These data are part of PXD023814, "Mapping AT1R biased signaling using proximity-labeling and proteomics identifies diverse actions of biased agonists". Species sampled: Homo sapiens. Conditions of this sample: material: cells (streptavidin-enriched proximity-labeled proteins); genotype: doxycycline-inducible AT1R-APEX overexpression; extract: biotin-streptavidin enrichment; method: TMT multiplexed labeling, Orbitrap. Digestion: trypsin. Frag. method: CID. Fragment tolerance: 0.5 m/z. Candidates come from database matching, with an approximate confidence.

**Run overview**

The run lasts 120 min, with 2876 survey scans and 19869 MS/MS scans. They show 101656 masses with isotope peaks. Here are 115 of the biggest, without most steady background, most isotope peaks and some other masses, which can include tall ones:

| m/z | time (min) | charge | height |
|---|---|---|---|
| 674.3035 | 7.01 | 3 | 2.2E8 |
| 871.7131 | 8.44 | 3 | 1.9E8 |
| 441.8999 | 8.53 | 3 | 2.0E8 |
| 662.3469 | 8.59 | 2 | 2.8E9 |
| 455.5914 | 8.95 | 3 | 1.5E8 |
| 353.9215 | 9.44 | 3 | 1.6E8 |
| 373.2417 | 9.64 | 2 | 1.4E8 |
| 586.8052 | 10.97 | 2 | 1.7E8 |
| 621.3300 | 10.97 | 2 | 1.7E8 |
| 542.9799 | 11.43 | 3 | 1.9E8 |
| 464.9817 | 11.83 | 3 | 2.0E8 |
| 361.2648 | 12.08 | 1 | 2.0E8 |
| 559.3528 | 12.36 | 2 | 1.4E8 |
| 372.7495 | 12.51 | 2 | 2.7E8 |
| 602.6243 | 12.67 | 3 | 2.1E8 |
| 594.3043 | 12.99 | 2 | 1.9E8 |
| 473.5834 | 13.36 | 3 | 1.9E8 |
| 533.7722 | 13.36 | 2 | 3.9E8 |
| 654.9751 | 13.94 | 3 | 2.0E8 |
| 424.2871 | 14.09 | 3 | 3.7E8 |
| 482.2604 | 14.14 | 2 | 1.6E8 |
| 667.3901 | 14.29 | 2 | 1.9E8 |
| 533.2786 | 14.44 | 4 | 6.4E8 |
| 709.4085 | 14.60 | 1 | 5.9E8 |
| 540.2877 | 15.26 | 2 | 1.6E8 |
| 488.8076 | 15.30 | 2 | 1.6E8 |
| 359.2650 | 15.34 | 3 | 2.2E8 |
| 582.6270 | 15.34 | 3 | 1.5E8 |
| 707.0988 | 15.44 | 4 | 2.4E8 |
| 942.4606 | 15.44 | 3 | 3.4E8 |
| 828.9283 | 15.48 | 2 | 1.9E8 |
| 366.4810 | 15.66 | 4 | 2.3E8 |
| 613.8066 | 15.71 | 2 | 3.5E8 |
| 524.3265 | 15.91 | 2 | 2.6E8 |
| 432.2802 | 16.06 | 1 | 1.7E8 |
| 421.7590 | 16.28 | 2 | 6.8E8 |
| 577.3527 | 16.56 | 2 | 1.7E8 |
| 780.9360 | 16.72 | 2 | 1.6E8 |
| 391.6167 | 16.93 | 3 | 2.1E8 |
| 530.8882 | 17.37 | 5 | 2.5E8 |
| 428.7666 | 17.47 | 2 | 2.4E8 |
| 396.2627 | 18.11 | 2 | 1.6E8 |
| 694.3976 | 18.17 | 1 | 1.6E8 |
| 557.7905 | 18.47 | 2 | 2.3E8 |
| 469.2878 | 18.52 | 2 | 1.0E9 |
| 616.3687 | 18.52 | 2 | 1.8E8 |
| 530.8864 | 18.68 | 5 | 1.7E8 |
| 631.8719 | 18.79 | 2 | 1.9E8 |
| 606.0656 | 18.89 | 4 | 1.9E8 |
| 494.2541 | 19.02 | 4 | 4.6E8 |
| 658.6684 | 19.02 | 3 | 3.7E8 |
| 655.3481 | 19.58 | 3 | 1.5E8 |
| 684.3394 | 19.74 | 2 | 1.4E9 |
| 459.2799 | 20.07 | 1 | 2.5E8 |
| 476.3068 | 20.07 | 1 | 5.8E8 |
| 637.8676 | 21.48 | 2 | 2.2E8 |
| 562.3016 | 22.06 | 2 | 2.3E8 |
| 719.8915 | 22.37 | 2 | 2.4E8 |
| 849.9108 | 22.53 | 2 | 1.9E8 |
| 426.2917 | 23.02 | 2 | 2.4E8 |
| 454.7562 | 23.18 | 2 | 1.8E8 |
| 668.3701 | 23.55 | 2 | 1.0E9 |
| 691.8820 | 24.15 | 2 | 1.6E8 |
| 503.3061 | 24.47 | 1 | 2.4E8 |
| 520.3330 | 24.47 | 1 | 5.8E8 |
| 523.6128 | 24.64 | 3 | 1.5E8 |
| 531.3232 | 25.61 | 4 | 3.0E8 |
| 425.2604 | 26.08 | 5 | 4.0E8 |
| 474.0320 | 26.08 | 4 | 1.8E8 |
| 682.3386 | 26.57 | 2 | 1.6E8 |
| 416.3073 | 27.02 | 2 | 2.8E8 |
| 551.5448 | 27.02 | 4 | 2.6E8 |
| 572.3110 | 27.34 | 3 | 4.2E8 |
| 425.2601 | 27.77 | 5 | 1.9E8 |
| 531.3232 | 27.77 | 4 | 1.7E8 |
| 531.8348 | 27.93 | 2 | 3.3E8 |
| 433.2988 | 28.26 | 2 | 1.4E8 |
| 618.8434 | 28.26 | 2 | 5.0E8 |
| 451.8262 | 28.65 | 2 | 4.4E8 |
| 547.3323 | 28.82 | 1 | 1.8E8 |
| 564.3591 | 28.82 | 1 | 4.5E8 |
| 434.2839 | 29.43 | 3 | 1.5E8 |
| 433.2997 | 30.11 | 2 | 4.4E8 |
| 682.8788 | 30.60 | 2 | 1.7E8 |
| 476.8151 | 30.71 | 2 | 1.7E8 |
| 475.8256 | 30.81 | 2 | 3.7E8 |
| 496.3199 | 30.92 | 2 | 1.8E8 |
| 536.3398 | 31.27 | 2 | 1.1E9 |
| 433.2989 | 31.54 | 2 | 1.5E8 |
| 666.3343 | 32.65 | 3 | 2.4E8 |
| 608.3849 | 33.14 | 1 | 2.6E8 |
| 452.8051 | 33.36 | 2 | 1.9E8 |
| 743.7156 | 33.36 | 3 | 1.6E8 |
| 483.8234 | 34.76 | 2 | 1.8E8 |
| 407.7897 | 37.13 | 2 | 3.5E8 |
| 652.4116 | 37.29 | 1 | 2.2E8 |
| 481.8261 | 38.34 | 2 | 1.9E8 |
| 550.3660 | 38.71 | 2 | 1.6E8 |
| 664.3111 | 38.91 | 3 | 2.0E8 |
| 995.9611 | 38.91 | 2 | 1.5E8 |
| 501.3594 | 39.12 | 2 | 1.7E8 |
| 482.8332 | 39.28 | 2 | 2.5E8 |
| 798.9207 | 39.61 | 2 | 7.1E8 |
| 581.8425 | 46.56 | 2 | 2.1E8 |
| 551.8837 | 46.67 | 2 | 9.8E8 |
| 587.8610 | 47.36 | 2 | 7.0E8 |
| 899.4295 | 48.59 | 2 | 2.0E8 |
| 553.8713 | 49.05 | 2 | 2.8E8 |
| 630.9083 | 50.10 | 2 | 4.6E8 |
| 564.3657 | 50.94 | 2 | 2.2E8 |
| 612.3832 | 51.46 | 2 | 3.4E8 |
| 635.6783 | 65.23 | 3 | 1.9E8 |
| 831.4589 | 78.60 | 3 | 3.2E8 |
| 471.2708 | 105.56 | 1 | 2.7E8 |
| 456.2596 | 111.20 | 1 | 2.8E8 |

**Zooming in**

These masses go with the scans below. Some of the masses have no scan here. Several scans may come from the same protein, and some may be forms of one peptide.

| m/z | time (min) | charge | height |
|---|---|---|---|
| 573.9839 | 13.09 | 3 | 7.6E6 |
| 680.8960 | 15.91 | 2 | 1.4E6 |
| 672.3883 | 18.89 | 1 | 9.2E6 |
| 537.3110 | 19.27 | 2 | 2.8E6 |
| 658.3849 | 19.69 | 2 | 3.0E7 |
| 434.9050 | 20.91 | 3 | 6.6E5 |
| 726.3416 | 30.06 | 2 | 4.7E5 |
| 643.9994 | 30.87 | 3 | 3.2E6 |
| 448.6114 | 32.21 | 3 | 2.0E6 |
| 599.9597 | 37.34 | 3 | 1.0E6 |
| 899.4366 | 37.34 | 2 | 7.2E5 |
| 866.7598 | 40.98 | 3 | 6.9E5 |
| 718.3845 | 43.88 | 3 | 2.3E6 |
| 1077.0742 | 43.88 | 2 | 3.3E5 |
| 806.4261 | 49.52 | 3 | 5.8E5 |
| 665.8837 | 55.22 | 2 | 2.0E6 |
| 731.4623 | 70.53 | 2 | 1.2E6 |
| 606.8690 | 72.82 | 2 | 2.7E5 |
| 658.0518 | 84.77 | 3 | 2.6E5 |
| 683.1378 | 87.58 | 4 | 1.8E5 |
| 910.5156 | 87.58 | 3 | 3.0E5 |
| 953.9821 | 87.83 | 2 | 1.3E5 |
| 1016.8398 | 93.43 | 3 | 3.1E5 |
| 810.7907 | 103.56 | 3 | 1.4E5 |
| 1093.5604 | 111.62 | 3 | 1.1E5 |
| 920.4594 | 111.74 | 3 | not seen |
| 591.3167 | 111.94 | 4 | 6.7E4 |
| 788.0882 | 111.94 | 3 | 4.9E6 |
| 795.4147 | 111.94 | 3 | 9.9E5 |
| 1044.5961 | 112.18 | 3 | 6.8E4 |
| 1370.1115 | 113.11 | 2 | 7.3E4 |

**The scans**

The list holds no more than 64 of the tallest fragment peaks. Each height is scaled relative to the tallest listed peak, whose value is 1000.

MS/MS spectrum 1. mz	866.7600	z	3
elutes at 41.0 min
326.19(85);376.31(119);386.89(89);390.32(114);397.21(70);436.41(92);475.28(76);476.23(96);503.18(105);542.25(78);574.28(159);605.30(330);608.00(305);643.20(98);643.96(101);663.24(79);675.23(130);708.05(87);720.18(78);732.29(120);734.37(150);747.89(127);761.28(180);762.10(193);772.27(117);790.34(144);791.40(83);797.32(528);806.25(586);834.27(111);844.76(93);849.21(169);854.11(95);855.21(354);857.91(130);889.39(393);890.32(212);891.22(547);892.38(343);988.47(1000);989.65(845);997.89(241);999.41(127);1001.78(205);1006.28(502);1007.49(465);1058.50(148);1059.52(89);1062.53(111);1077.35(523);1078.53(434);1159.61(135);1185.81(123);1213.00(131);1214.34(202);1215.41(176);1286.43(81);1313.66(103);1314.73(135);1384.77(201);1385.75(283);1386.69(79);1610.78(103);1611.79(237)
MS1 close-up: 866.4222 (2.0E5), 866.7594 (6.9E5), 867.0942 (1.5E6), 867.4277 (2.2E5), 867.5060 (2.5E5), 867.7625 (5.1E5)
Annotated peaks: 476.23 -> y4 | 542.25 -> b3 | 605.30 -> y5 | 608.00 -> y12^2+ | 643.20 -> y13^2+ | 708.05 -> y14^2+ | 720.18 -> y6 | 761.28 -> b12^2+ | 772.27 -> b5-H2O | 790.34 -> b5 | 791.40 -> b5 iso1 | 797.32 -> b13^2+ | 806.25 -> y16^2+ | 834.27 -> y8 | 855.21 -> y17^2+ | 889.39 -> b6 | 890.32 -> b6 iso1 | 891.22 -> y9 | 892.38 -> y9 iso1 | 988.47 -> b7 | 997.89 -> b18^2+ | 1006.28 -> y10 | 1077.35 -> y11 | 1078.53 -> y11 iso1 | 1213.00 -> b22^2+ | 1214.34 -> y12 | 1215.41 -> y12 iso1 | 1313.66 -> b10 | 1384.77 -> b11
Proposed peptide: [TMT6plex]-PTNFTVVPVEAHADGGGDETAER
ID confidence: secure
Other possibilities: nothing close

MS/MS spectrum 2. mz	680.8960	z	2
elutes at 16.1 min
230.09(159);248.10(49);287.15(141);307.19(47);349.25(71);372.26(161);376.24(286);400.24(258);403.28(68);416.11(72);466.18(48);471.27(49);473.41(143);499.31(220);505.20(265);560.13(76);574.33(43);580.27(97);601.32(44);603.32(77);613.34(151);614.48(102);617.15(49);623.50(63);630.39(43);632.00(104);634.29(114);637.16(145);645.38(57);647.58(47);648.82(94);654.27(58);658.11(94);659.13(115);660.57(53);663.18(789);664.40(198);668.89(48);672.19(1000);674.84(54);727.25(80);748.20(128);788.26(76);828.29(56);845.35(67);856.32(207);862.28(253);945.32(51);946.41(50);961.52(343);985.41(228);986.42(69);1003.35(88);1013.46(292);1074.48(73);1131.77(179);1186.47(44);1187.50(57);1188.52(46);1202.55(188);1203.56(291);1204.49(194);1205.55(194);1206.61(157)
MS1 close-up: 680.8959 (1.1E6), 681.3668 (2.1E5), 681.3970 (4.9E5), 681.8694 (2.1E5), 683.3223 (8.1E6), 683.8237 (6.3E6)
Annotated peaks: 287.15 -> b1 | 372.26 -> a2 | 376.24 -> y1 | 400.24 -> b2 | 471.27 -> a3 | 499.31 -> b3 | 505.20 -> y2 | 613.34 -> b4 | 617.15 -> y3-NH3 | 634.29 -> y3 | 672.19 -> precursor-H2O^2+ | 727.25 -> b5 | 748.20 -> y4 | 845.35 -> y5-NH3 | 856.32 -> b6 | 862.28 -> y5 | 961.52 -> y6 | 985.41 -> b7 | 986.42 -> b7 iso1 | 1074.48 -> y7
Proposed peptide: [TMT6plex]-GIVNNEEK[TMT6plex]
ID confidence: secure
Other possibilities: nothing close

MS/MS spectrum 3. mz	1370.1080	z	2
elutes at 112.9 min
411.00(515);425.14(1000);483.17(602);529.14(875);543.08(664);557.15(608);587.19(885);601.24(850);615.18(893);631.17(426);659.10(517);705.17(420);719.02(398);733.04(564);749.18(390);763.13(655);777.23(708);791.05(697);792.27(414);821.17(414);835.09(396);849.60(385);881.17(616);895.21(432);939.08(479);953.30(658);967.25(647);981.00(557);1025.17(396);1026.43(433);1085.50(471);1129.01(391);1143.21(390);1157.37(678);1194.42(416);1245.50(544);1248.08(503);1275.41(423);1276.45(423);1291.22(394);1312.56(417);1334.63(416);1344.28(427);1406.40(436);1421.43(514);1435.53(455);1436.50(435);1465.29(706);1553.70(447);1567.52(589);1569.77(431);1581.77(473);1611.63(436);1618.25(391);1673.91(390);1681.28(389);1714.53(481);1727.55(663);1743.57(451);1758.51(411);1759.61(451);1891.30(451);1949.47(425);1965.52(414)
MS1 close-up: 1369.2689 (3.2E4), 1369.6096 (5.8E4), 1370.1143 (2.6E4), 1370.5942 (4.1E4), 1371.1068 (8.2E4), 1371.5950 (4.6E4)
Annotated peaks: nothing assigned
Proposed peptide: none found

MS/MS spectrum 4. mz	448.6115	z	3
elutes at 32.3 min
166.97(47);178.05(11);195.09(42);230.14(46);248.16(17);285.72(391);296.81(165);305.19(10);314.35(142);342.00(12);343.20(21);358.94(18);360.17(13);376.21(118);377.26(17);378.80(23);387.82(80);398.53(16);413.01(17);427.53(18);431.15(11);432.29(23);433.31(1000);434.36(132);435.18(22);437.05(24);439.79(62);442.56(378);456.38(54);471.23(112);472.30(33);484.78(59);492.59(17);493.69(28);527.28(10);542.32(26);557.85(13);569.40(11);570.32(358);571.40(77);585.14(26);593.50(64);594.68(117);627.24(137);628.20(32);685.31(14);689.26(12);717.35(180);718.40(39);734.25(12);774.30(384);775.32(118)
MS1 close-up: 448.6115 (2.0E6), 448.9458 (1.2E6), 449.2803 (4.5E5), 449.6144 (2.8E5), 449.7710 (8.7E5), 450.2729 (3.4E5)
Annotated peaks: 285.72 -> y3^2+ or b3^2+ | 314.35 -> y4^2+ | 343.20 -> b1 | 376.21 -> y1 | 377.26 -> y1 iso1 | 433.31 -> y2 | 434.36 -> y2 iso1 | 442.56 -> precursor-H2O^3+ | 456.38 -> b6^2+ | 471.23 -> b2 | 472.30 -> b2 iso1 | 484.78 -> b7^2+ | 542.32 -> a3 | 570.32 -> y3 or b3 | 627.24 -> y4 | 628.20 -> y4 iso1 | 717.35 -> b4 | 718.40 -> b4 iso1 | 774.30 -> y5 or b5
Proposed peptide: [TMT6plex]-LQVFGHGK[TMT6plex]
ID confidence: secure
Other possibilities: nothing close

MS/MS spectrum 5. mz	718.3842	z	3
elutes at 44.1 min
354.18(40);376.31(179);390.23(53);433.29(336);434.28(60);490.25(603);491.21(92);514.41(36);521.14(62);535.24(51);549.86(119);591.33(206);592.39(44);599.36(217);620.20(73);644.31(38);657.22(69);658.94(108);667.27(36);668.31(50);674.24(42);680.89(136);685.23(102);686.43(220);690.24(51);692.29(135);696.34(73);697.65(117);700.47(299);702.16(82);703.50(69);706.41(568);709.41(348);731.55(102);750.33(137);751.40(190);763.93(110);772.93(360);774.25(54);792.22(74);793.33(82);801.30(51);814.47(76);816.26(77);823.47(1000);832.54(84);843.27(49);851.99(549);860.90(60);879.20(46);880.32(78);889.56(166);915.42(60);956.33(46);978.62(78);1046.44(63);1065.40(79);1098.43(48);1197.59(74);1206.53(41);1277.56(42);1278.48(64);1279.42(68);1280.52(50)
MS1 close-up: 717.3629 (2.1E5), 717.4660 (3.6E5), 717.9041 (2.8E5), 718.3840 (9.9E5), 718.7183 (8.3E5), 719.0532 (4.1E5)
Annotated peaks: 376.31 -> y1 | 433.29 -> y2 | 434.28 -> y2 iso1 | 490.25 -> y3 | 491.21 -> y3 iso1 | 549.86 -> b8^2+ | 591.33 -> y4 | 592.39 -> y4 iso1 | 599.36 -> b9^2+ | 680.89 -> b10^2+ | 686.43 -> b4 | 692.29 -> y5 | 731.55 -> b11^2+ | 772.93 -> b12-H2O^2+ | 793.33 -> y6 | 801.30 -> b5 | 823.47 -> b13-H2O^2+ | 832.54 -> b13^2+ | 851.99 -> b14-H2O^2+ | 860.90 -> b14^2+ | 889.56 -> b15^2+ | 1098.43 -> b8 | 1197.59 -> b9
Proposed peptide: [TMT6plex]-VIEDDPEAVYTTTGGK[TMT6plex]
ID confidence: secure
Other possibilities: nothing close

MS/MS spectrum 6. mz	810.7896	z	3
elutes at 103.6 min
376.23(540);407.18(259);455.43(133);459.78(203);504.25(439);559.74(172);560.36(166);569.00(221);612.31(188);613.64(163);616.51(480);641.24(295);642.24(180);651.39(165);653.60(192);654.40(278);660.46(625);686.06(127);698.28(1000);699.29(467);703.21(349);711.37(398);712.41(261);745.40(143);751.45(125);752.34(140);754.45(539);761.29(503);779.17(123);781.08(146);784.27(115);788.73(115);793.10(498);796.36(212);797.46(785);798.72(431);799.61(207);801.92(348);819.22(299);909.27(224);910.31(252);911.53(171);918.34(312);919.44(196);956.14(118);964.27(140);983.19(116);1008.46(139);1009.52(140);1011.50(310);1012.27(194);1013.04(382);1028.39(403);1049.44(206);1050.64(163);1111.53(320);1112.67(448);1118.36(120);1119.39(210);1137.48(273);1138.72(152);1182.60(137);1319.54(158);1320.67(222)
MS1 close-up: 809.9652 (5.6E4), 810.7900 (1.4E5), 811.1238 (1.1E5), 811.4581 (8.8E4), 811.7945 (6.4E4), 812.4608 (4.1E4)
Annotated peaks: 376.23 -> y1 | 504.25 -> y2 | 616.51 -> b9-H2O^2+ | 641.24 -> y3 | 698.28 -> y4 | 699.29 -> y4 iso1 | 761.29 -> b12^2+ | 797.46 -> y5 | 819.22 -> b5 | 910.31 -> y6 | 918.34 -> b6 | 919.44 -> b6 iso1 | 1011.50 -> y7 | 1028.39 -> b17^2+ | 1049.44 -> b7 | 1118.36 -> b8-H2O
Proposed peptide: [TMT6plex]-MTIEDVMSLGITLVGHQK[TMT6plex]
ID confidence: secure
Other possibilities: nothing close

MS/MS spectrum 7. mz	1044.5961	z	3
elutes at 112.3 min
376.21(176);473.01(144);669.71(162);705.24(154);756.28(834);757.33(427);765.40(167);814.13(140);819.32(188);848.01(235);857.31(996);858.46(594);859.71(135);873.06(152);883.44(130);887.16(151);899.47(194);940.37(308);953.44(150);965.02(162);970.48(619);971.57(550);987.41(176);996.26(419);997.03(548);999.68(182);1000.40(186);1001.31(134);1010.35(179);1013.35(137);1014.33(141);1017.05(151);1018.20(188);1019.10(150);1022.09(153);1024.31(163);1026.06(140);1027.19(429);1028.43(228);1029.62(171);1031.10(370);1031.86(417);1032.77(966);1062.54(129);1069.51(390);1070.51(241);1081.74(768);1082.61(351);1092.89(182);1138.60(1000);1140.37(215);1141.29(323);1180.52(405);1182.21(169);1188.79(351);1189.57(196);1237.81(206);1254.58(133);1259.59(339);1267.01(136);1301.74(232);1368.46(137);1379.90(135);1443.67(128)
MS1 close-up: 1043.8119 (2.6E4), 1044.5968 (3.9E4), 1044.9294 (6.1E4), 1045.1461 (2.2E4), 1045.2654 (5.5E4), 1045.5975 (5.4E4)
Annotated peaks: 669.71 -> b10^2+ | 705.24 -> b11^2+ | 756.28 -> y7 | 757.33 -> y7 iso1 | 819.32 -> b13^2+ or a5 | 857.31 -> y8 | 858.46 -> y8 iso1 | 883.44 -> b14^2+ | 940.37 -> b15^2+ | 953.44 -> y9-NH3 | 970.48 -> y9 | 987.41 -> b16-H2O^2+ | 997.03 -> b16^2+ | 1031.86 -> b17^2+ | 1069.51 -> y10 | 1070.51 -> y10 iso1 | 1081.74 -> b18^2+ | 1138.60 -> b19^2+ | 1188.79 -> b20^2+ | 1443.67 -> b25^2+
Proposed peptide: [TMT6plex]-YLVLEPDAHAAVQELLAVLTPVTNVAR
ID confidence: secure
Other possibilities: nothing close

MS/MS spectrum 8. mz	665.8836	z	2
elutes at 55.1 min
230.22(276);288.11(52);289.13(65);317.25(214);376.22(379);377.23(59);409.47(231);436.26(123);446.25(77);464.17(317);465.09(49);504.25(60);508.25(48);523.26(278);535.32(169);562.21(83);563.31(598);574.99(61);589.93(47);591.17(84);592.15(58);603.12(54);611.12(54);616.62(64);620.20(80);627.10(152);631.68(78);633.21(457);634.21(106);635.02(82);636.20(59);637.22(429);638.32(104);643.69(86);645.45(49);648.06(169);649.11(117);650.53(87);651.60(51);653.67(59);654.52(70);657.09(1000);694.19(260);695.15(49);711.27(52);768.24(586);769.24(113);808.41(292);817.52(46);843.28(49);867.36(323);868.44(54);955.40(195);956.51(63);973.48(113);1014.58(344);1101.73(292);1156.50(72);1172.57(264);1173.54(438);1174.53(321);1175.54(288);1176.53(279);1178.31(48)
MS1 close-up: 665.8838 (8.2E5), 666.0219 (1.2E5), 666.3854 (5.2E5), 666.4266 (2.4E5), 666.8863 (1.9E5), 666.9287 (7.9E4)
Annotated peaks: 289.13 -> a1 | 317.25 -> b1 | 376.22 -> y1 | 377.23 -> y1 iso1 | 436.26 -> a2 | 446.25 -> b2-H2O | 464.17 -> b2 | 465.09 -> b2 iso1 | 523.26 -> y2 | 535.32 -> a3 | 563.31 -> b3 | 620.20 -> y3-NH3 | 637.22 -> y3 | 638.32 -> y3 iso1 | 657.09 -> precursor-H2O^2+ | 694.19 -> b4 | 695.15 -> b4 iso1 | 768.24 -> y4 | 769.24 -> y4 iso1 | 808.41 -> b5 | 867.36 -> y5 | 868.44 -> y5 iso1 | 955.40 -> b6 | 956.51 -> b6 iso1 | 1014.58 -> y6
Proposed peptide: [TMT6plex]-SFVMNFK[TMT6plex]
ID confidence: secure
Other possibilities: nothing close

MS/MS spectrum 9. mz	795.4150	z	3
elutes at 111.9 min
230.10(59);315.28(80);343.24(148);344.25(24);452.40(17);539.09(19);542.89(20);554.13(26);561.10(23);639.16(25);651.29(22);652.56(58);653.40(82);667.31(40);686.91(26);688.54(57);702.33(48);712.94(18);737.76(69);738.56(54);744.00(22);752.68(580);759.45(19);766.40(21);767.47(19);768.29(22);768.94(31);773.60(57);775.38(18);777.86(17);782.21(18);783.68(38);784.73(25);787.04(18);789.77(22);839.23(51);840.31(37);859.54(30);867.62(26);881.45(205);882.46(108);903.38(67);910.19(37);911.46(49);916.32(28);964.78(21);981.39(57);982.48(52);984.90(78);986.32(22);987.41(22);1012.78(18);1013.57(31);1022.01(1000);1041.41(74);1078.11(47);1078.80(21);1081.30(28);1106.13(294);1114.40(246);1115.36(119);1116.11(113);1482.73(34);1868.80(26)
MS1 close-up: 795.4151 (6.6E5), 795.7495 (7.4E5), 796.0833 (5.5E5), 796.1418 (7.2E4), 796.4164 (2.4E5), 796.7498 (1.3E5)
Annotated peaks: nothing assigned
Proposed peptide: unknown

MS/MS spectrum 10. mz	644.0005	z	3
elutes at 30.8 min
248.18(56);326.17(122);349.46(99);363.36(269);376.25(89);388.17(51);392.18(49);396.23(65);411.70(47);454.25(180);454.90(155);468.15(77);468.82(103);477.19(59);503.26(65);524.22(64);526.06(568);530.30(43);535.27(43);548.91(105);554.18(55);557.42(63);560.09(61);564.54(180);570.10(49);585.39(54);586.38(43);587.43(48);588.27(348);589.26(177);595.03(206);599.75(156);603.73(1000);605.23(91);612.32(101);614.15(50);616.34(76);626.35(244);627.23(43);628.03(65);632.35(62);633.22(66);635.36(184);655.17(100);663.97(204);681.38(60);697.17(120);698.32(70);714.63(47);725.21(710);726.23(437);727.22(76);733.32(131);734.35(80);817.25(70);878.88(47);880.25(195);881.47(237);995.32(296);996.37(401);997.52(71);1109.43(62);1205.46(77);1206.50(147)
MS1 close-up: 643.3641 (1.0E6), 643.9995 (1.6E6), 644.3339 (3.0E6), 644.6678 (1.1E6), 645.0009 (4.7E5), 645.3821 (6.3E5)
Annotated peaks: 363.36 -> b4^2+ | 411.70 -> b5^2+ | 468.15 -> b6^2+ | 503.26 -> y4 | 526.06 -> b7^2+ | 570.10 -> b3-H2O | 588.27 -> b3 | 589.26 -> b3 iso1 | 599.75 -> b8^2+ | 603.73 -> y10^2+ | 655.17 -> b9-NH3^2+ or b9-H2O^2+ | 663.97 -> b9^2+ | 697.17 -> a4 | 725.21 -> b4 | 726.23 -> b4 iso1 | 733.32 -> y6 | 734.35 -> y6 iso1 | 880.25 -> y7 | 995.32 -> y8 | 1205.46 -> y10
Proposed peptide: [TMT6plex]-ETQHPIDFETSLQR
ID confidence: secure
Other possibilities: nothing close

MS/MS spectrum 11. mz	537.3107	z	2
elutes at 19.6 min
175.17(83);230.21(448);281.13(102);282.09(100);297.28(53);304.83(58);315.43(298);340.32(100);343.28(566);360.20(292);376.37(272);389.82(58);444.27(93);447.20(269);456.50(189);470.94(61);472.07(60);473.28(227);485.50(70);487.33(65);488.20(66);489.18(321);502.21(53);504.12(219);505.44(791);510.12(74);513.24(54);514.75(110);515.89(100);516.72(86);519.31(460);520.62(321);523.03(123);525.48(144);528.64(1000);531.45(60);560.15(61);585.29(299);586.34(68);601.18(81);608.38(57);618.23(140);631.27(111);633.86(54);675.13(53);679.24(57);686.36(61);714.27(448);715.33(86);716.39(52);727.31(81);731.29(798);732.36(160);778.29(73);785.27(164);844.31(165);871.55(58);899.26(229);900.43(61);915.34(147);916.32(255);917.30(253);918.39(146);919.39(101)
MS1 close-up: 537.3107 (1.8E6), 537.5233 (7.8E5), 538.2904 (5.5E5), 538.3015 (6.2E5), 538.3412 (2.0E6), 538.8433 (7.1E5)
Annotated peaks: 175.17 -> y1 | 343.28 -> b1 | 360.20 -> y3 | 456.50 -> b2 | 489.18 -> y4 | 528.64 -> precursor-H2O^2+ | 585.29 -> b3 | 586.34 -> b3 iso1 | 601.18 -> y5-NH3 | 618.23 -> y5 | 686.36 -> a4 | 714.27 -> b4 | 715.33 -> b4 iso1 | 731.29 -> y6 | 732.36 -> y6 iso1 | 785.27 -> b5 | 899.26 -> b6 | 900.43 -> b6 iso1
Proposed peptide: [TMT6plex]-LLEEANR
ID confidence: probable
Other possibilities: nothing close

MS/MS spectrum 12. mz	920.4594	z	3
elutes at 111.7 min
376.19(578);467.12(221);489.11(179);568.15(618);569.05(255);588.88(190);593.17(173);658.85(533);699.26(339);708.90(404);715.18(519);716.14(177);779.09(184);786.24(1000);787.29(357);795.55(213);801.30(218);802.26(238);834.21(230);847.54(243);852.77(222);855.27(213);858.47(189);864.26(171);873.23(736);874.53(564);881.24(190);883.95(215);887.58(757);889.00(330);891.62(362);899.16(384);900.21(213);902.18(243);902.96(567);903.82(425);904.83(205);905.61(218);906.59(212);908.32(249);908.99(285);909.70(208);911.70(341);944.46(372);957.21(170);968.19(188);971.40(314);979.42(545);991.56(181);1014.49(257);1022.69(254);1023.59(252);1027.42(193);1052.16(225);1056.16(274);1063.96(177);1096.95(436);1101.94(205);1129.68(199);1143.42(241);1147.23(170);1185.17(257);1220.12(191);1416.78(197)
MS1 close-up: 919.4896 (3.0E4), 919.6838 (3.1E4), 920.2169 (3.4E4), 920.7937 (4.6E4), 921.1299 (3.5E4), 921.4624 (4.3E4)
Annotated peaks: 467.12 -> y3 | 568.15 -> y4 | 569.05 -> y4 iso1 | 699.26 -> b11-H2O^2+ | 715.18 -> y5 | 716.14 -> y5 iso1 | 786.24 -> y6 | 787.29 -> y6 iso1 | 852.77 -> y14^2+ | 855.27 -> y7-H2O | 858.47 -> b6 | 873.23 -> y7 | 887.58 -> b14^2+ | 902.18 -> y15^2+ | 944.46 -> b15^2+ | 1096.95 -> b18^2+ | 1147.23 -> b19^2+
Proposed peptide: [TMT6plex]-ISAEVEVVEMVENDISAFTYER
ID confidence: secure
Other possibilities: nothing close

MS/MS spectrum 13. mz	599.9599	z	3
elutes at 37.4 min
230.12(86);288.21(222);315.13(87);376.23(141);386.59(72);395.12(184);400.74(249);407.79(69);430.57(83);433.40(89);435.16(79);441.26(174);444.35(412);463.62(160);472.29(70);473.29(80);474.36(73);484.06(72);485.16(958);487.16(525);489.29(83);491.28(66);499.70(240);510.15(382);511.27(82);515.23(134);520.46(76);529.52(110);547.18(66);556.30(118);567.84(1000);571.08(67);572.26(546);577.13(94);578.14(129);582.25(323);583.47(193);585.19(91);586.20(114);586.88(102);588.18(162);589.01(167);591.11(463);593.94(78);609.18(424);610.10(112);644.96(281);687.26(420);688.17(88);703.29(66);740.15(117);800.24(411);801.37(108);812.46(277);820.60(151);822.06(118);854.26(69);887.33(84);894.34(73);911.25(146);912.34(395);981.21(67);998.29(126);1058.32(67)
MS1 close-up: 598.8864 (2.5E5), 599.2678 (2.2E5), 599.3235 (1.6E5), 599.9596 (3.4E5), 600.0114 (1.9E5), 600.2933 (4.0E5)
Annotated peaks: 395.12 -> y3 | 435.16 -> b7-H2O^2+ | 444.35 -> b7^2+ | 463.62 -> b8-H2O^2+ | 487.16 -> a3 | 499.70 -> y9^2+ | 510.15 -> y4 | 511.27 -> y4 iso1 | 515.23 -> b3 | 547.18 -> y10-H2O^2+ | 556.30 -> y10^2+ | 572.26 -> b4 | 586.20 -> b10-H2O^2+ | 593.94 -> precursor-H2O^3+ | 609.18 -> y5 | 610.10 -> y5 iso1 | 644.96 -> b11^2+ | 687.26 -> b5 | 688.17 -> b5 iso1 | 740.15 -> y6 | 800.24 -> b6 | 801.37 -> b6 iso1 | 812.46 -> b14^2+ | 854.26 -> y7 | 887.33 -> b7 | 894.34 -> y8-NH3 | 911.25 -> y8 | 998.29 -> y9 | 1058.32 -> b9
Proposed peptide: [TMT6plex]-DVAGDISGNMVDGYR
ID confidence: secure
Other possibilities: nothing close

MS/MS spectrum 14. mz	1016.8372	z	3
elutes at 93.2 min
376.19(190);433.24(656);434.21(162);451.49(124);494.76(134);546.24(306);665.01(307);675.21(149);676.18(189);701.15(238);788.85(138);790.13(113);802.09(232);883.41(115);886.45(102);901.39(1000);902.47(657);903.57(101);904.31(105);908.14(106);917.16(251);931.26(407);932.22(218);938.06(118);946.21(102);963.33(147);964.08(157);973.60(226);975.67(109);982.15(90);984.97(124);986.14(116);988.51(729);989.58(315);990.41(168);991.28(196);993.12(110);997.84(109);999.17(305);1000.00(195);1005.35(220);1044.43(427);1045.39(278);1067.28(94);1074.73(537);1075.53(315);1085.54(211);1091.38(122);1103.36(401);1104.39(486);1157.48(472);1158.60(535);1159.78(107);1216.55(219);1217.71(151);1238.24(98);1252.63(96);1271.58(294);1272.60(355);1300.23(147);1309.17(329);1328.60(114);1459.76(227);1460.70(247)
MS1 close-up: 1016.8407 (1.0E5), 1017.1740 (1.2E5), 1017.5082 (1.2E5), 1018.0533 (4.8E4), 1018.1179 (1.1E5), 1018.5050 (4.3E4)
Annotated peaks: 376.19 -> y1 | 433.24 -> y2 | 434.21 -> y2 iso1 | 494.76 -> y7^2+ | 546.24 -> y3 | 675.21 -> y4 | 701.15 -> b4 | 883.41 -> y6-H2O | 901.39 -> y6 | 902.47 -> y6 iso1 | 917.16 -> b14^2+ | 931.26 -> b6 | 932.22 -> b6 iso1 | 946.21 -> y15^2+ | 973.60 -> b15^2+ | 988.51 -> y7 | 989.58 -> y7 iso1 | 1044.43 -> b7 | 1045.39 -> b7 iso1 | 1074.73 -> b17^2+ | 1103.36 -> y8 | 1157.48 -> b8 | 1216.55 -> y9 | 1217.71 -> y9 iso1 | 1271.58 -> b9 | 1459.76 -> b11 | 1460.70 -> b11 iso1
Proposed peptide: [TMT6plex]-NEDLTELLNGMDEELDSPEELGK[TMT6plex]
ID confidence: secure
Other possibilities: nothing close

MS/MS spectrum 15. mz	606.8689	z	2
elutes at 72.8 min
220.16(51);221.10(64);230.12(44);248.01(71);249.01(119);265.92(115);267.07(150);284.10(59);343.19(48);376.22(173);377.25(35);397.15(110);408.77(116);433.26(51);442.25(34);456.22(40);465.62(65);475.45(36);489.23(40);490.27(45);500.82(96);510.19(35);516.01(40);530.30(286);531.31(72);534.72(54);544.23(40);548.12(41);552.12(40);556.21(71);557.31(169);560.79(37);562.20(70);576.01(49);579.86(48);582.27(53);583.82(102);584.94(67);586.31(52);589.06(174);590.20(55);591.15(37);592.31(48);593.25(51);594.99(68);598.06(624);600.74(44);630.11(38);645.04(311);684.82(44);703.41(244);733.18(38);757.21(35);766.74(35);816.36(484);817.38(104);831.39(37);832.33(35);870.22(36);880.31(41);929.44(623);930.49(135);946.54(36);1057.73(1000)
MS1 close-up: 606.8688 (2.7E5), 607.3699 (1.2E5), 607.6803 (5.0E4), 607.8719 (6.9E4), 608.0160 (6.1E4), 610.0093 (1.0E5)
Annotated peaks: 265.92 -> y2-H2O | 267.07 -> y2-NH3 | 284.10 -> y2 | 343.19 -> b1 | 397.15 -> y3 | 442.25 -> b2 | 510.19 -> y4 | 556.21 -> b3 | 598.06 -> precursor-H2O^2+ | 703.41 -> b4 | 816.36 -> b5 | 817.38 -> b5 iso1 | 929.44 -> b6 | 930.49 -> b6 iso1 | 1057.73 -> b7
Proposed peptide: [TMT6plex]-IVNFLLQH
ID confidence: secure
Other possibilities: nothing close

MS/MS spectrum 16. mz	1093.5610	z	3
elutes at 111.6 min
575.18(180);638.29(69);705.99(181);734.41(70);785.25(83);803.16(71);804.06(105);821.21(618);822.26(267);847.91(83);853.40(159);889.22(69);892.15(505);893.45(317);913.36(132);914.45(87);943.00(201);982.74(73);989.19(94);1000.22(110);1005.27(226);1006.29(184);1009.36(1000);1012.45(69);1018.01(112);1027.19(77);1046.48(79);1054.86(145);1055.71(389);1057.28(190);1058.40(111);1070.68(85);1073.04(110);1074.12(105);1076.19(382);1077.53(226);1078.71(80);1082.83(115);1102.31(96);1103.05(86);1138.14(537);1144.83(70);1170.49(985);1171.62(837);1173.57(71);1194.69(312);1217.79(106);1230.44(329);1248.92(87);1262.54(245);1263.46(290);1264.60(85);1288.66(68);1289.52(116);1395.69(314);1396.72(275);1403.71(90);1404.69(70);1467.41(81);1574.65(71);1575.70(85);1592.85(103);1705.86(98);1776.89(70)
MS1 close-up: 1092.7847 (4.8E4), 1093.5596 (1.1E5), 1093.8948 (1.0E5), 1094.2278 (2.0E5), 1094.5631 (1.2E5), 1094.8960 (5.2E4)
Annotated peaks: 575.18 -> y5 | 638.29 -> b3 | 705.99 -> y6 | 785.25 -> b4 | 803.16 -> y7-H2O | 804.06 -> y7-NH3 | 821.21 -> y7 | 822.26 -> y7 iso1 | 853.40 -> b13^2+ | 892.15 -> y8 | 913.36 -> b5 | 914.45 -> b5 iso1 | 1000.22 -> b6 or b16-H2O^2+ | 1005.27 -> y9 | 1009.36 -> b16^2+ | 1054.86 -> y19^2+ | 1057.28 -> b7 | 1058.40 -> b7 iso1 | 1076.19 -> y10 | 1170.49 -> b8 | 1171.62 -> b8 iso1 | 1262.54 -> y11 | 1395.69 -> b10 | 1396.72 -> b10 iso1
Proposed peptide: [TMT6plex]-NFFFQSGLPQPVLAQIWALADMNNDGR
ID confidence: secure
Other possibilities: nothing close

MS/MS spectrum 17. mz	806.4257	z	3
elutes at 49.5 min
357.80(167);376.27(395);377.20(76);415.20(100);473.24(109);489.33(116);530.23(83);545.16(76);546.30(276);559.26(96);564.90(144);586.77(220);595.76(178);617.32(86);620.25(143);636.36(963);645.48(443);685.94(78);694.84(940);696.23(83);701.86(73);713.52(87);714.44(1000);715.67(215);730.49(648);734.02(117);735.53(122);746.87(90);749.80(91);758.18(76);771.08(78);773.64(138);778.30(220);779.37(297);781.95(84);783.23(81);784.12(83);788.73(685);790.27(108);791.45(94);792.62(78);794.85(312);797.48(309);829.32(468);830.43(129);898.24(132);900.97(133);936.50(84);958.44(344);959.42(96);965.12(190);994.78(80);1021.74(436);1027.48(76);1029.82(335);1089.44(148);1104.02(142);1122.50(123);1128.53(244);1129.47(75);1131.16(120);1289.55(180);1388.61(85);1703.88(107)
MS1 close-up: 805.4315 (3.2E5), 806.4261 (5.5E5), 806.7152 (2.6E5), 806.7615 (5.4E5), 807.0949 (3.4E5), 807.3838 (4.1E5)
Annotated peaks: 357.80 -> y5^2+ | 376.27 -> y1 | 377.20 -> y1 iso1 | 415.20 -> y6^2+ | 489.33 -> y2 | 545.16 -> b8^2+ | 546.30 -> y3 | 559.26 -> b3 | 564.90 -> y9^2+ | 586.77 -> b9-H2O^2+ | 595.76 -> b9^2+ | 617.32 -> y4 | 636.36 -> b10-H2O^2+ | 645.48 -> b10^2+ | 685.94 -> b11-H2O^2+ | 694.84 -> b11^2+ | 714.44 -> y5 | 730.49 -> b12^2+ | 758.18 -> y13^2+ | 778.30 -> a5 | 794.85 -> b13^2+ | 797.48 -> y14-H2O^2+ | 829.32 -> y6 | 830.43 -> y6 iso1 | 900.97 -> b15^2+ | 936.50 -> b16^2+ | 958.44 -> y7 | 959.42 -> y7 iso1 | 965.12 -> b17^2+ | 994.78 -> y17^2+ | 1021.74 -> b18^2+ | 1089.44 -> b8 | 1128.53 -> y9 | 1129.47 -> y9 iso1 | 1289.55 -> b10 | 1388.61 -> b11 | 1703.88 -> b14
Proposed peptide: [TMT6plex]-SLESC[Carbamidomethyl]PGETVVAEDPAGLK[TMT6plex]
ID confidence: secure
Other possibilities: nothing close

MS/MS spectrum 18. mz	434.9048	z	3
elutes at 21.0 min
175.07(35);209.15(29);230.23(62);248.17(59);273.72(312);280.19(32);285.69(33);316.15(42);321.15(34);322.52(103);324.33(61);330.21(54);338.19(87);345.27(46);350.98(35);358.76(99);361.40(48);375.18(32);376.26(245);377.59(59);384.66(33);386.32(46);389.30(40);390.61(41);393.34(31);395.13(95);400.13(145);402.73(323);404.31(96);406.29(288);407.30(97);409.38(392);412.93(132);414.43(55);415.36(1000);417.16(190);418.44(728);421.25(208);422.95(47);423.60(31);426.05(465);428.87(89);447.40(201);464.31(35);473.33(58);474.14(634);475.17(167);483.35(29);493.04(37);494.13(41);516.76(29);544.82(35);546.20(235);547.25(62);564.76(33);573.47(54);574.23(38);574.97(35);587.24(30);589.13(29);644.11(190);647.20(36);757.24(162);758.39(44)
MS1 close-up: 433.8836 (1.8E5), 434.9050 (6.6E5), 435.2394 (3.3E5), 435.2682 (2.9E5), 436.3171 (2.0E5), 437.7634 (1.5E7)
Annotated peaks: 175.07 -> y1 | 273.72 -> y4^2+ | 322.52 -> b4^2+ | 330.21 -> y5^2+ | 338.19 -> y2 | 358.76 -> y6^2+ | 409.38 -> y3 | 415.36 -> y7^2+ | 428.87 -> precursor-H2O^3+ | 474.14 -> b2 | 475.17 -> b2 iso1 | 546.20 -> y4 | 547.25 -> y4 iso1 | 587.24 -> b3 | 644.11 -> b4 | 757.24 -> b5 | 758.39 -> b5 iso1
Proposed peptide: [TMT6plex]-EDLGLHAYR
ID confidence: secure
Other possibilities: nothing close

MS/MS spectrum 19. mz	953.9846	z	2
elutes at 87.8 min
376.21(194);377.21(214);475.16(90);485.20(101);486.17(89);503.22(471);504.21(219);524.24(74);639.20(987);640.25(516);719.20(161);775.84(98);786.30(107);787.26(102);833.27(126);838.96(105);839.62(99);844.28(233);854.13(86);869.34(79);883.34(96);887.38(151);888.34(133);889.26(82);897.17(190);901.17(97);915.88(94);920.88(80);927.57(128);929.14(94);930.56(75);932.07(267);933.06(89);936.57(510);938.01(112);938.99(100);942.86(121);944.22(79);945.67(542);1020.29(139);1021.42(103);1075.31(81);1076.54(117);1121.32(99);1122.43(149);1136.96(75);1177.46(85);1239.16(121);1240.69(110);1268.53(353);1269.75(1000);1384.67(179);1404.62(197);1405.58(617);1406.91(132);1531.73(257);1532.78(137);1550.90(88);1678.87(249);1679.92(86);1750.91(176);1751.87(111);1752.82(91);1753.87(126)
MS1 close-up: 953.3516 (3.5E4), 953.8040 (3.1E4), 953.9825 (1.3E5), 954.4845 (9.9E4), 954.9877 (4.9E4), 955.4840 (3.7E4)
Annotated peaks: 377.21 -> b1 | 485.20 -> y4-H2O | 503.22 -> y4 | 524.24 -> b2 | 639.20 -> b3 | 640.25 -> b3 iso1 | 786.30 -> b4 | 869.34 -> b5-H2O | 887.38 -> b5 | 944.22 -> b6 | 1075.31 -> b7 | 1268.53 -> y11 | 1404.62 -> b10
Proposed peptide: [TMT6plex]-FFDFTGMTLDQSLR
ID confidence: secure
Other possibilities: nothing close

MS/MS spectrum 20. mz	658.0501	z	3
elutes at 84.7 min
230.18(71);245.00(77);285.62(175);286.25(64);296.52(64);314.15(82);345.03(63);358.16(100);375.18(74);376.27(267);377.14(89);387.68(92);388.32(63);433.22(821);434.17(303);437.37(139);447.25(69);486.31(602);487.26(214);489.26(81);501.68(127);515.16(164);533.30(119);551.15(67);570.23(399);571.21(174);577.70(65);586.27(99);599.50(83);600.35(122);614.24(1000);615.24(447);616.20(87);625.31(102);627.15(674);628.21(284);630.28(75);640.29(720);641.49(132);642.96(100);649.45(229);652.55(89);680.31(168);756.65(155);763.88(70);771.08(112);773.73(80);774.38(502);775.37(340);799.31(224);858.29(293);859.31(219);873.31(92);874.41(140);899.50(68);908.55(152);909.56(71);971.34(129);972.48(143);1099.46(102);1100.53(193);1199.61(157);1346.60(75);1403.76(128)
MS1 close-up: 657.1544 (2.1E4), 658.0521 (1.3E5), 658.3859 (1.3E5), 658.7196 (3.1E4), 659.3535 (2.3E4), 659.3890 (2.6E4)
Against scan 4, the neutral mass is about 628.32 Da heavier. Recurring here: scan 4's y1, y2, y4 and y4^2+. Moved by the same mass, divided by the ion's charge: scan 4's b1 to 971.34 (b7 here), b2 to 1099.46 (b8 here), b7^2+ to 799.31 (b13^2+ here).
Annotated peaks: 285.62 -> y3^2+ | 314.15 -> y4^2+ | 345.03 -> b1 | 358.16 -> y1-H2O | 376.27 -> y1 | 377.14 -> y1 iso1 | 387.68 -> y5^2+ | 433.22 -> y2 | 434.17 -> y2 iso1 | 437.37 -> y6^2+ | 486.31 -> b7^2+ | 501.68 -> y7^2+ | 515.16 -> b3 | 570.23 -> y3 | 571.21 -> y3 iso1 | 586.27 -> a4 | 614.24 -> b4 | 615.24 -> b4 iso1 | 627.15 -> y4 | 628.21 -> y4 iso1 | 680.31 -> y10^2+ | 774.38 -> y5 | 799.31 -> b13^2+ | 858.29 -> b6 | 873.31 -> y6 | 971.34 -> b7 | 1099.46 -> b8
Proposed peptide: [TMT6plex]-DGIVPFLQVFGHGK[TMT6plex]
ID confidence: secure
Other possibilities: nothing close

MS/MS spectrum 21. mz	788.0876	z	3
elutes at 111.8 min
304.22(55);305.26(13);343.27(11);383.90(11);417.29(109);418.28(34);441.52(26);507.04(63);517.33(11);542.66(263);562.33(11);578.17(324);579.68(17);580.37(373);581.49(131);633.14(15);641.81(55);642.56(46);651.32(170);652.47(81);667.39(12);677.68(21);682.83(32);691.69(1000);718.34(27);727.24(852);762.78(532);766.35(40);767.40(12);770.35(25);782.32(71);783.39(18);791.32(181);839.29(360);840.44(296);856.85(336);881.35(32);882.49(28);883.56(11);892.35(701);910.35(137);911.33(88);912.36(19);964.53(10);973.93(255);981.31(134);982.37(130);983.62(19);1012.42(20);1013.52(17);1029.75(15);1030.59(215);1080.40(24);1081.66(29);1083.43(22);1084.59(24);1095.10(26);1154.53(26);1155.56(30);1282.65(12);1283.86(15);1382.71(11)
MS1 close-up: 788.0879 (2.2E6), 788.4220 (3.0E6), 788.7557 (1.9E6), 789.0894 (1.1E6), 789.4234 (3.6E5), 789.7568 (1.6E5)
Annotated peaks: 304.22 -> y2 | 417.29 -> y3 | 418.28 -> y3 iso1 | 542.66 -> b8^2+ | 580.37 -> y4 | 581.49 -> y4 iso1 | 641.81 -> b10^2+ | 651.32 -> y5 | 652.47 -> y5 iso1 | 691.69 -> b11^2+ | 727.24 -> b12^2+ | 762.78 -> b13^2+ | 766.35 -> b5 | 767.40 -> b5 iso1 | 791.32 -> b14^2+ | 839.29 -> y7 | 856.85 -> b15^2+ | 881.35 -> b6 | 892.35 -> b16^2+ | 910.35 -> y8 | 911.33 -> y8 iso1 | 973.93 -> b17^2+ | 981.31 -> y9 | 1080.40 -> y10 | 1083.43 -> b8 | 1154.53 -> b9 | 1282.65 -> b10
Proposed peptide: [TMT6plex]-LPNLVDMAAQVAAGMAYIER
ID confidence: secure
Other possibilities: nothing close

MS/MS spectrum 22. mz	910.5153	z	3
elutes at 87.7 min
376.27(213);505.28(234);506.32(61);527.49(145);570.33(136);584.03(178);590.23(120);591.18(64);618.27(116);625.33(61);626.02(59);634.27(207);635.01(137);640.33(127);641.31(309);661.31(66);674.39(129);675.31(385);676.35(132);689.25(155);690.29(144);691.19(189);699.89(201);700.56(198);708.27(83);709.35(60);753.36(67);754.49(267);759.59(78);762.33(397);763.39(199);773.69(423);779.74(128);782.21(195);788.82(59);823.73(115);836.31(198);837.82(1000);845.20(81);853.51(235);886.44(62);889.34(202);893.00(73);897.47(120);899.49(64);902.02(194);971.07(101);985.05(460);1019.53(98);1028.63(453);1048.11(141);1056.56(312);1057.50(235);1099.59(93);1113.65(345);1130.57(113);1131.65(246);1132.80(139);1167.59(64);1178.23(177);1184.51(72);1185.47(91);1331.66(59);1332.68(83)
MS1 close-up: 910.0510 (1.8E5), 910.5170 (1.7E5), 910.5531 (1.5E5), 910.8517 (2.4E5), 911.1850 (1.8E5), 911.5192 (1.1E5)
Annotated peaks: 376.27 -> y1 | 505.28 -> y2 | 506.32 -> y2 iso1 | 527.49 -> b6^2+ | 584.03 -> b7^2+ | 618.27 -> y3 | 634.27 -> b8^2+ | 674.39 -> b2 | 675.31 -> y4 | 676.35 -> y4 iso1 | 699.89 -> b9^2+ | 754.49 -> b3-NH3 | 762.33 -> y5 | 763.39 -> y5 iso1 | 773.69 -> b10^2+ | 837.82 -> b11^2+ | 902.02 -> b12-H2O^2+ | 971.07 -> y15-H2O^2+ | 1028.63 -> y16^2+ | 1056.56 -> y7 | 1057.50 -> y7 iso1 | 1167.59 -> y8-NH3 | 1184.51 -> y8 | 1331.66 -> y9
Proposed peptide: [TMT6plex]-SK[TMT6plex]PPANITMFQFFSGIEK[TMT6plex]
ID confidence: secure
Other possibilities: nothing close

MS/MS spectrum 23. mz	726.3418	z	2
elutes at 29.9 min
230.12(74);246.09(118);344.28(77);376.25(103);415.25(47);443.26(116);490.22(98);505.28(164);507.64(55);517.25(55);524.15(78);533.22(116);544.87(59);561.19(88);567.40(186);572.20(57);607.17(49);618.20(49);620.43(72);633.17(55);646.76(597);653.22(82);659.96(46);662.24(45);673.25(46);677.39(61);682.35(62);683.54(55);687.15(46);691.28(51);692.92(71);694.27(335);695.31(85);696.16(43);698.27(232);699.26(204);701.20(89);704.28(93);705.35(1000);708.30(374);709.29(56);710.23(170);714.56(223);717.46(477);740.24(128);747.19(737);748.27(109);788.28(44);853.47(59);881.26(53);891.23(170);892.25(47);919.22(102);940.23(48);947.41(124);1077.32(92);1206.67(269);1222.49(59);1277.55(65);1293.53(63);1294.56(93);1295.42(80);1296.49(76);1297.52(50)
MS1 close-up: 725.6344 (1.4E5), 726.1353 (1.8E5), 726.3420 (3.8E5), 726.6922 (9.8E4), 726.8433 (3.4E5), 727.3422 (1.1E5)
Annotated peaks: 246.09 -> y2 | 376.25 -> a2 | 505.28 -> a3 | 533.22 -> b3 | 561.19 -> y4 | 572.20 -> b4-H2O | 687.15 -> b5-H2O | 705.35 -> b5 | 717.46 -> precursor-H2O^2+ | 747.19 -> y5 | 748.27 -> y5 iso1 | 891.23 -> b6 | 892.25 -> b6 iso1 | 919.22 -> y7 | 1077.32 -> b7 | 1206.67 -> b8 | 1277.55 -> b9
Proposed peptide: [TMT6plex]-SSEGDWWEAR
ID confidence: secure
Other possibilities: nothing close

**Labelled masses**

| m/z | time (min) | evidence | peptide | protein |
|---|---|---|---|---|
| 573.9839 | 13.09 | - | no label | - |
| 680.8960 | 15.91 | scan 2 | [TMT6plex]-GIVNNEEK[TMT6plex] | DCBLD1 |
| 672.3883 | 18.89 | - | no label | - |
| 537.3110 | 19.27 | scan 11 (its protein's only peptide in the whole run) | [TMT6plex]-LLEEANR | FGD4 (rests on one peptide) |
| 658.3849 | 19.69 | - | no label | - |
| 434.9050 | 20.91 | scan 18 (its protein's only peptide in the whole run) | [TMT6plex]-EDLGLHAYR | SPRY2 (rests on one peptide) |
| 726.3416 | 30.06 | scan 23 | [TMT6plex]-SSEGDWWEAR | FYN |
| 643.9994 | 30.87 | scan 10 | [TMT6plex]-ETQHPIDFETSLQR | PSD3 |
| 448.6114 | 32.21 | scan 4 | [TMT6plex]-LQVFGHGK[TMT6plex] | SLC12A7 (or a close relative) |
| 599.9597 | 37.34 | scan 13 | [TMT6plex]-DVAGDISGNMVDGYR | DCBLD1 |
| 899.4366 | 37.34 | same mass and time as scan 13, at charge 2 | [TMT6plex]-DVAGDISGNMVDGYR | DCBLD1 |
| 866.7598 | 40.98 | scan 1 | [TMT6plex]-PTNFTVVPVEAHADGGGDETAER | SLC12A7 |
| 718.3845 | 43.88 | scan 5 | [TMT6plex]-VIEDDPEAVYTTTGGK[TMT6plex] | EPHA7 |
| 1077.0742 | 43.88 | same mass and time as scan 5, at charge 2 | [TMT6plex]-VIEDDPEAVYTTTGGK[TMT6plex] | EPHA7 |
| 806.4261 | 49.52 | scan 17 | [TMT6plex]-SLESC[Carbamidomethyl]PGETVVAEDPAGLK[TMT6plex] | TTF2 |
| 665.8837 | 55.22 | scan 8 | [TMT6plex]-SFVMNFK[TMT6plex] | DCBLD1 |
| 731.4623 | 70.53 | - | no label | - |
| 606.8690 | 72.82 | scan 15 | [TMT6plex]-IVNFLLQH | ANK3 |
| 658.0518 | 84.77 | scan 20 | [TMT6plex]-DGIVPFLQVFGHGK[TMT6plex] | SLC12A7 (or a close relative) |
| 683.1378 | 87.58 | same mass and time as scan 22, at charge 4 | [TMT6plex]-SK[TMT6plex]PPANITMFQFFSGIEK[TMT6plex] | FAM98A |
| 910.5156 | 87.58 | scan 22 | [TMT6plex]-SK[TMT6plex]PPANITMFQFFSGIEK[TMT6plex] | FAM98A |
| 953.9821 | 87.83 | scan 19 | [TMT6plex]-FFDFTGMTLDQSLR | PSD3 |
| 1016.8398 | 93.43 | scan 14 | [TMT6plex]-NEDLTELLNGMDEELDSPEELGK[TMT6plex] | ANK3 |
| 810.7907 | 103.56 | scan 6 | [TMT6plex]-MTIEDVMSLGITLVGHQK[TMT6plex] | EPHA7 |
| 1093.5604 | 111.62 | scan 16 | [TMT6plex]-NFFFQSGLPQPVLAQIWALADMNNDGR | ITSN1 |
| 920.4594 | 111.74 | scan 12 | [TMT6plex]-ISAEVEVVEMVENDISAFTYER | SLC12A7 |
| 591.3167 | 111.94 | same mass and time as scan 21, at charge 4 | [TMT6plex]-LPNLVDMAAQVAAGMAYIER | FYN |
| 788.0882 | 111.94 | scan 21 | [TMT6plex]-LPNLVDMAAQVAAGMAYIER | FYN |
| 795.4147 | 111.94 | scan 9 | no label | - |
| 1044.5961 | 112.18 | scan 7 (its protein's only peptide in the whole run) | [TMT6plex]-YLVLEPDAHAAVQELLAVLTPVTNVAR | STK11IP (rests on one peptide) |
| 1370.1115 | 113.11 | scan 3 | no label | - |

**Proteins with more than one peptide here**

- Scans 1, 4, 12 and 20: 4 peptides of Solute carrier family 12 member 7 (SLC12A7, Q9Y666). These scans cover residues 2-24, 536-549 and 904-925 of its 1083 residues. 2 of the peptides could also come from a close relative.
- Scans 2, 8 and 13: 3 peptides of Discoidin, CUB and LCCL domain-containing protein 1 (DCBLD1, Q8N8Z6). These scans cover residues 180-194, 343-349 and 360-367 of its 715 residues.
- Scans 5 and 6: 2 peptides of Ephrin type-A receptor 7 (EPHA7, Q15375). These scans cover residues 782-797 and 958-975 of its 998 residues.
- Scans 10 and 19: 2 peptides of PH and SEC7 domain-containing protein 3 (PSD3, Q9NYI0). These scans cover residues 315-328 and 624-637 of its 1048 residues.
- Scans 14 and 15: 2 peptides of Ankyrin-3 (ANK3, Q12955). These scans cover residues 745-752 and 1097-1119 of its 4377 residues.
- Scans 21 and 23: 2 peptides of Tyrosine-protein kinase Fyn (FYN, P06241). These scans cover residues 114-123 and 364-383 of its 537 residues.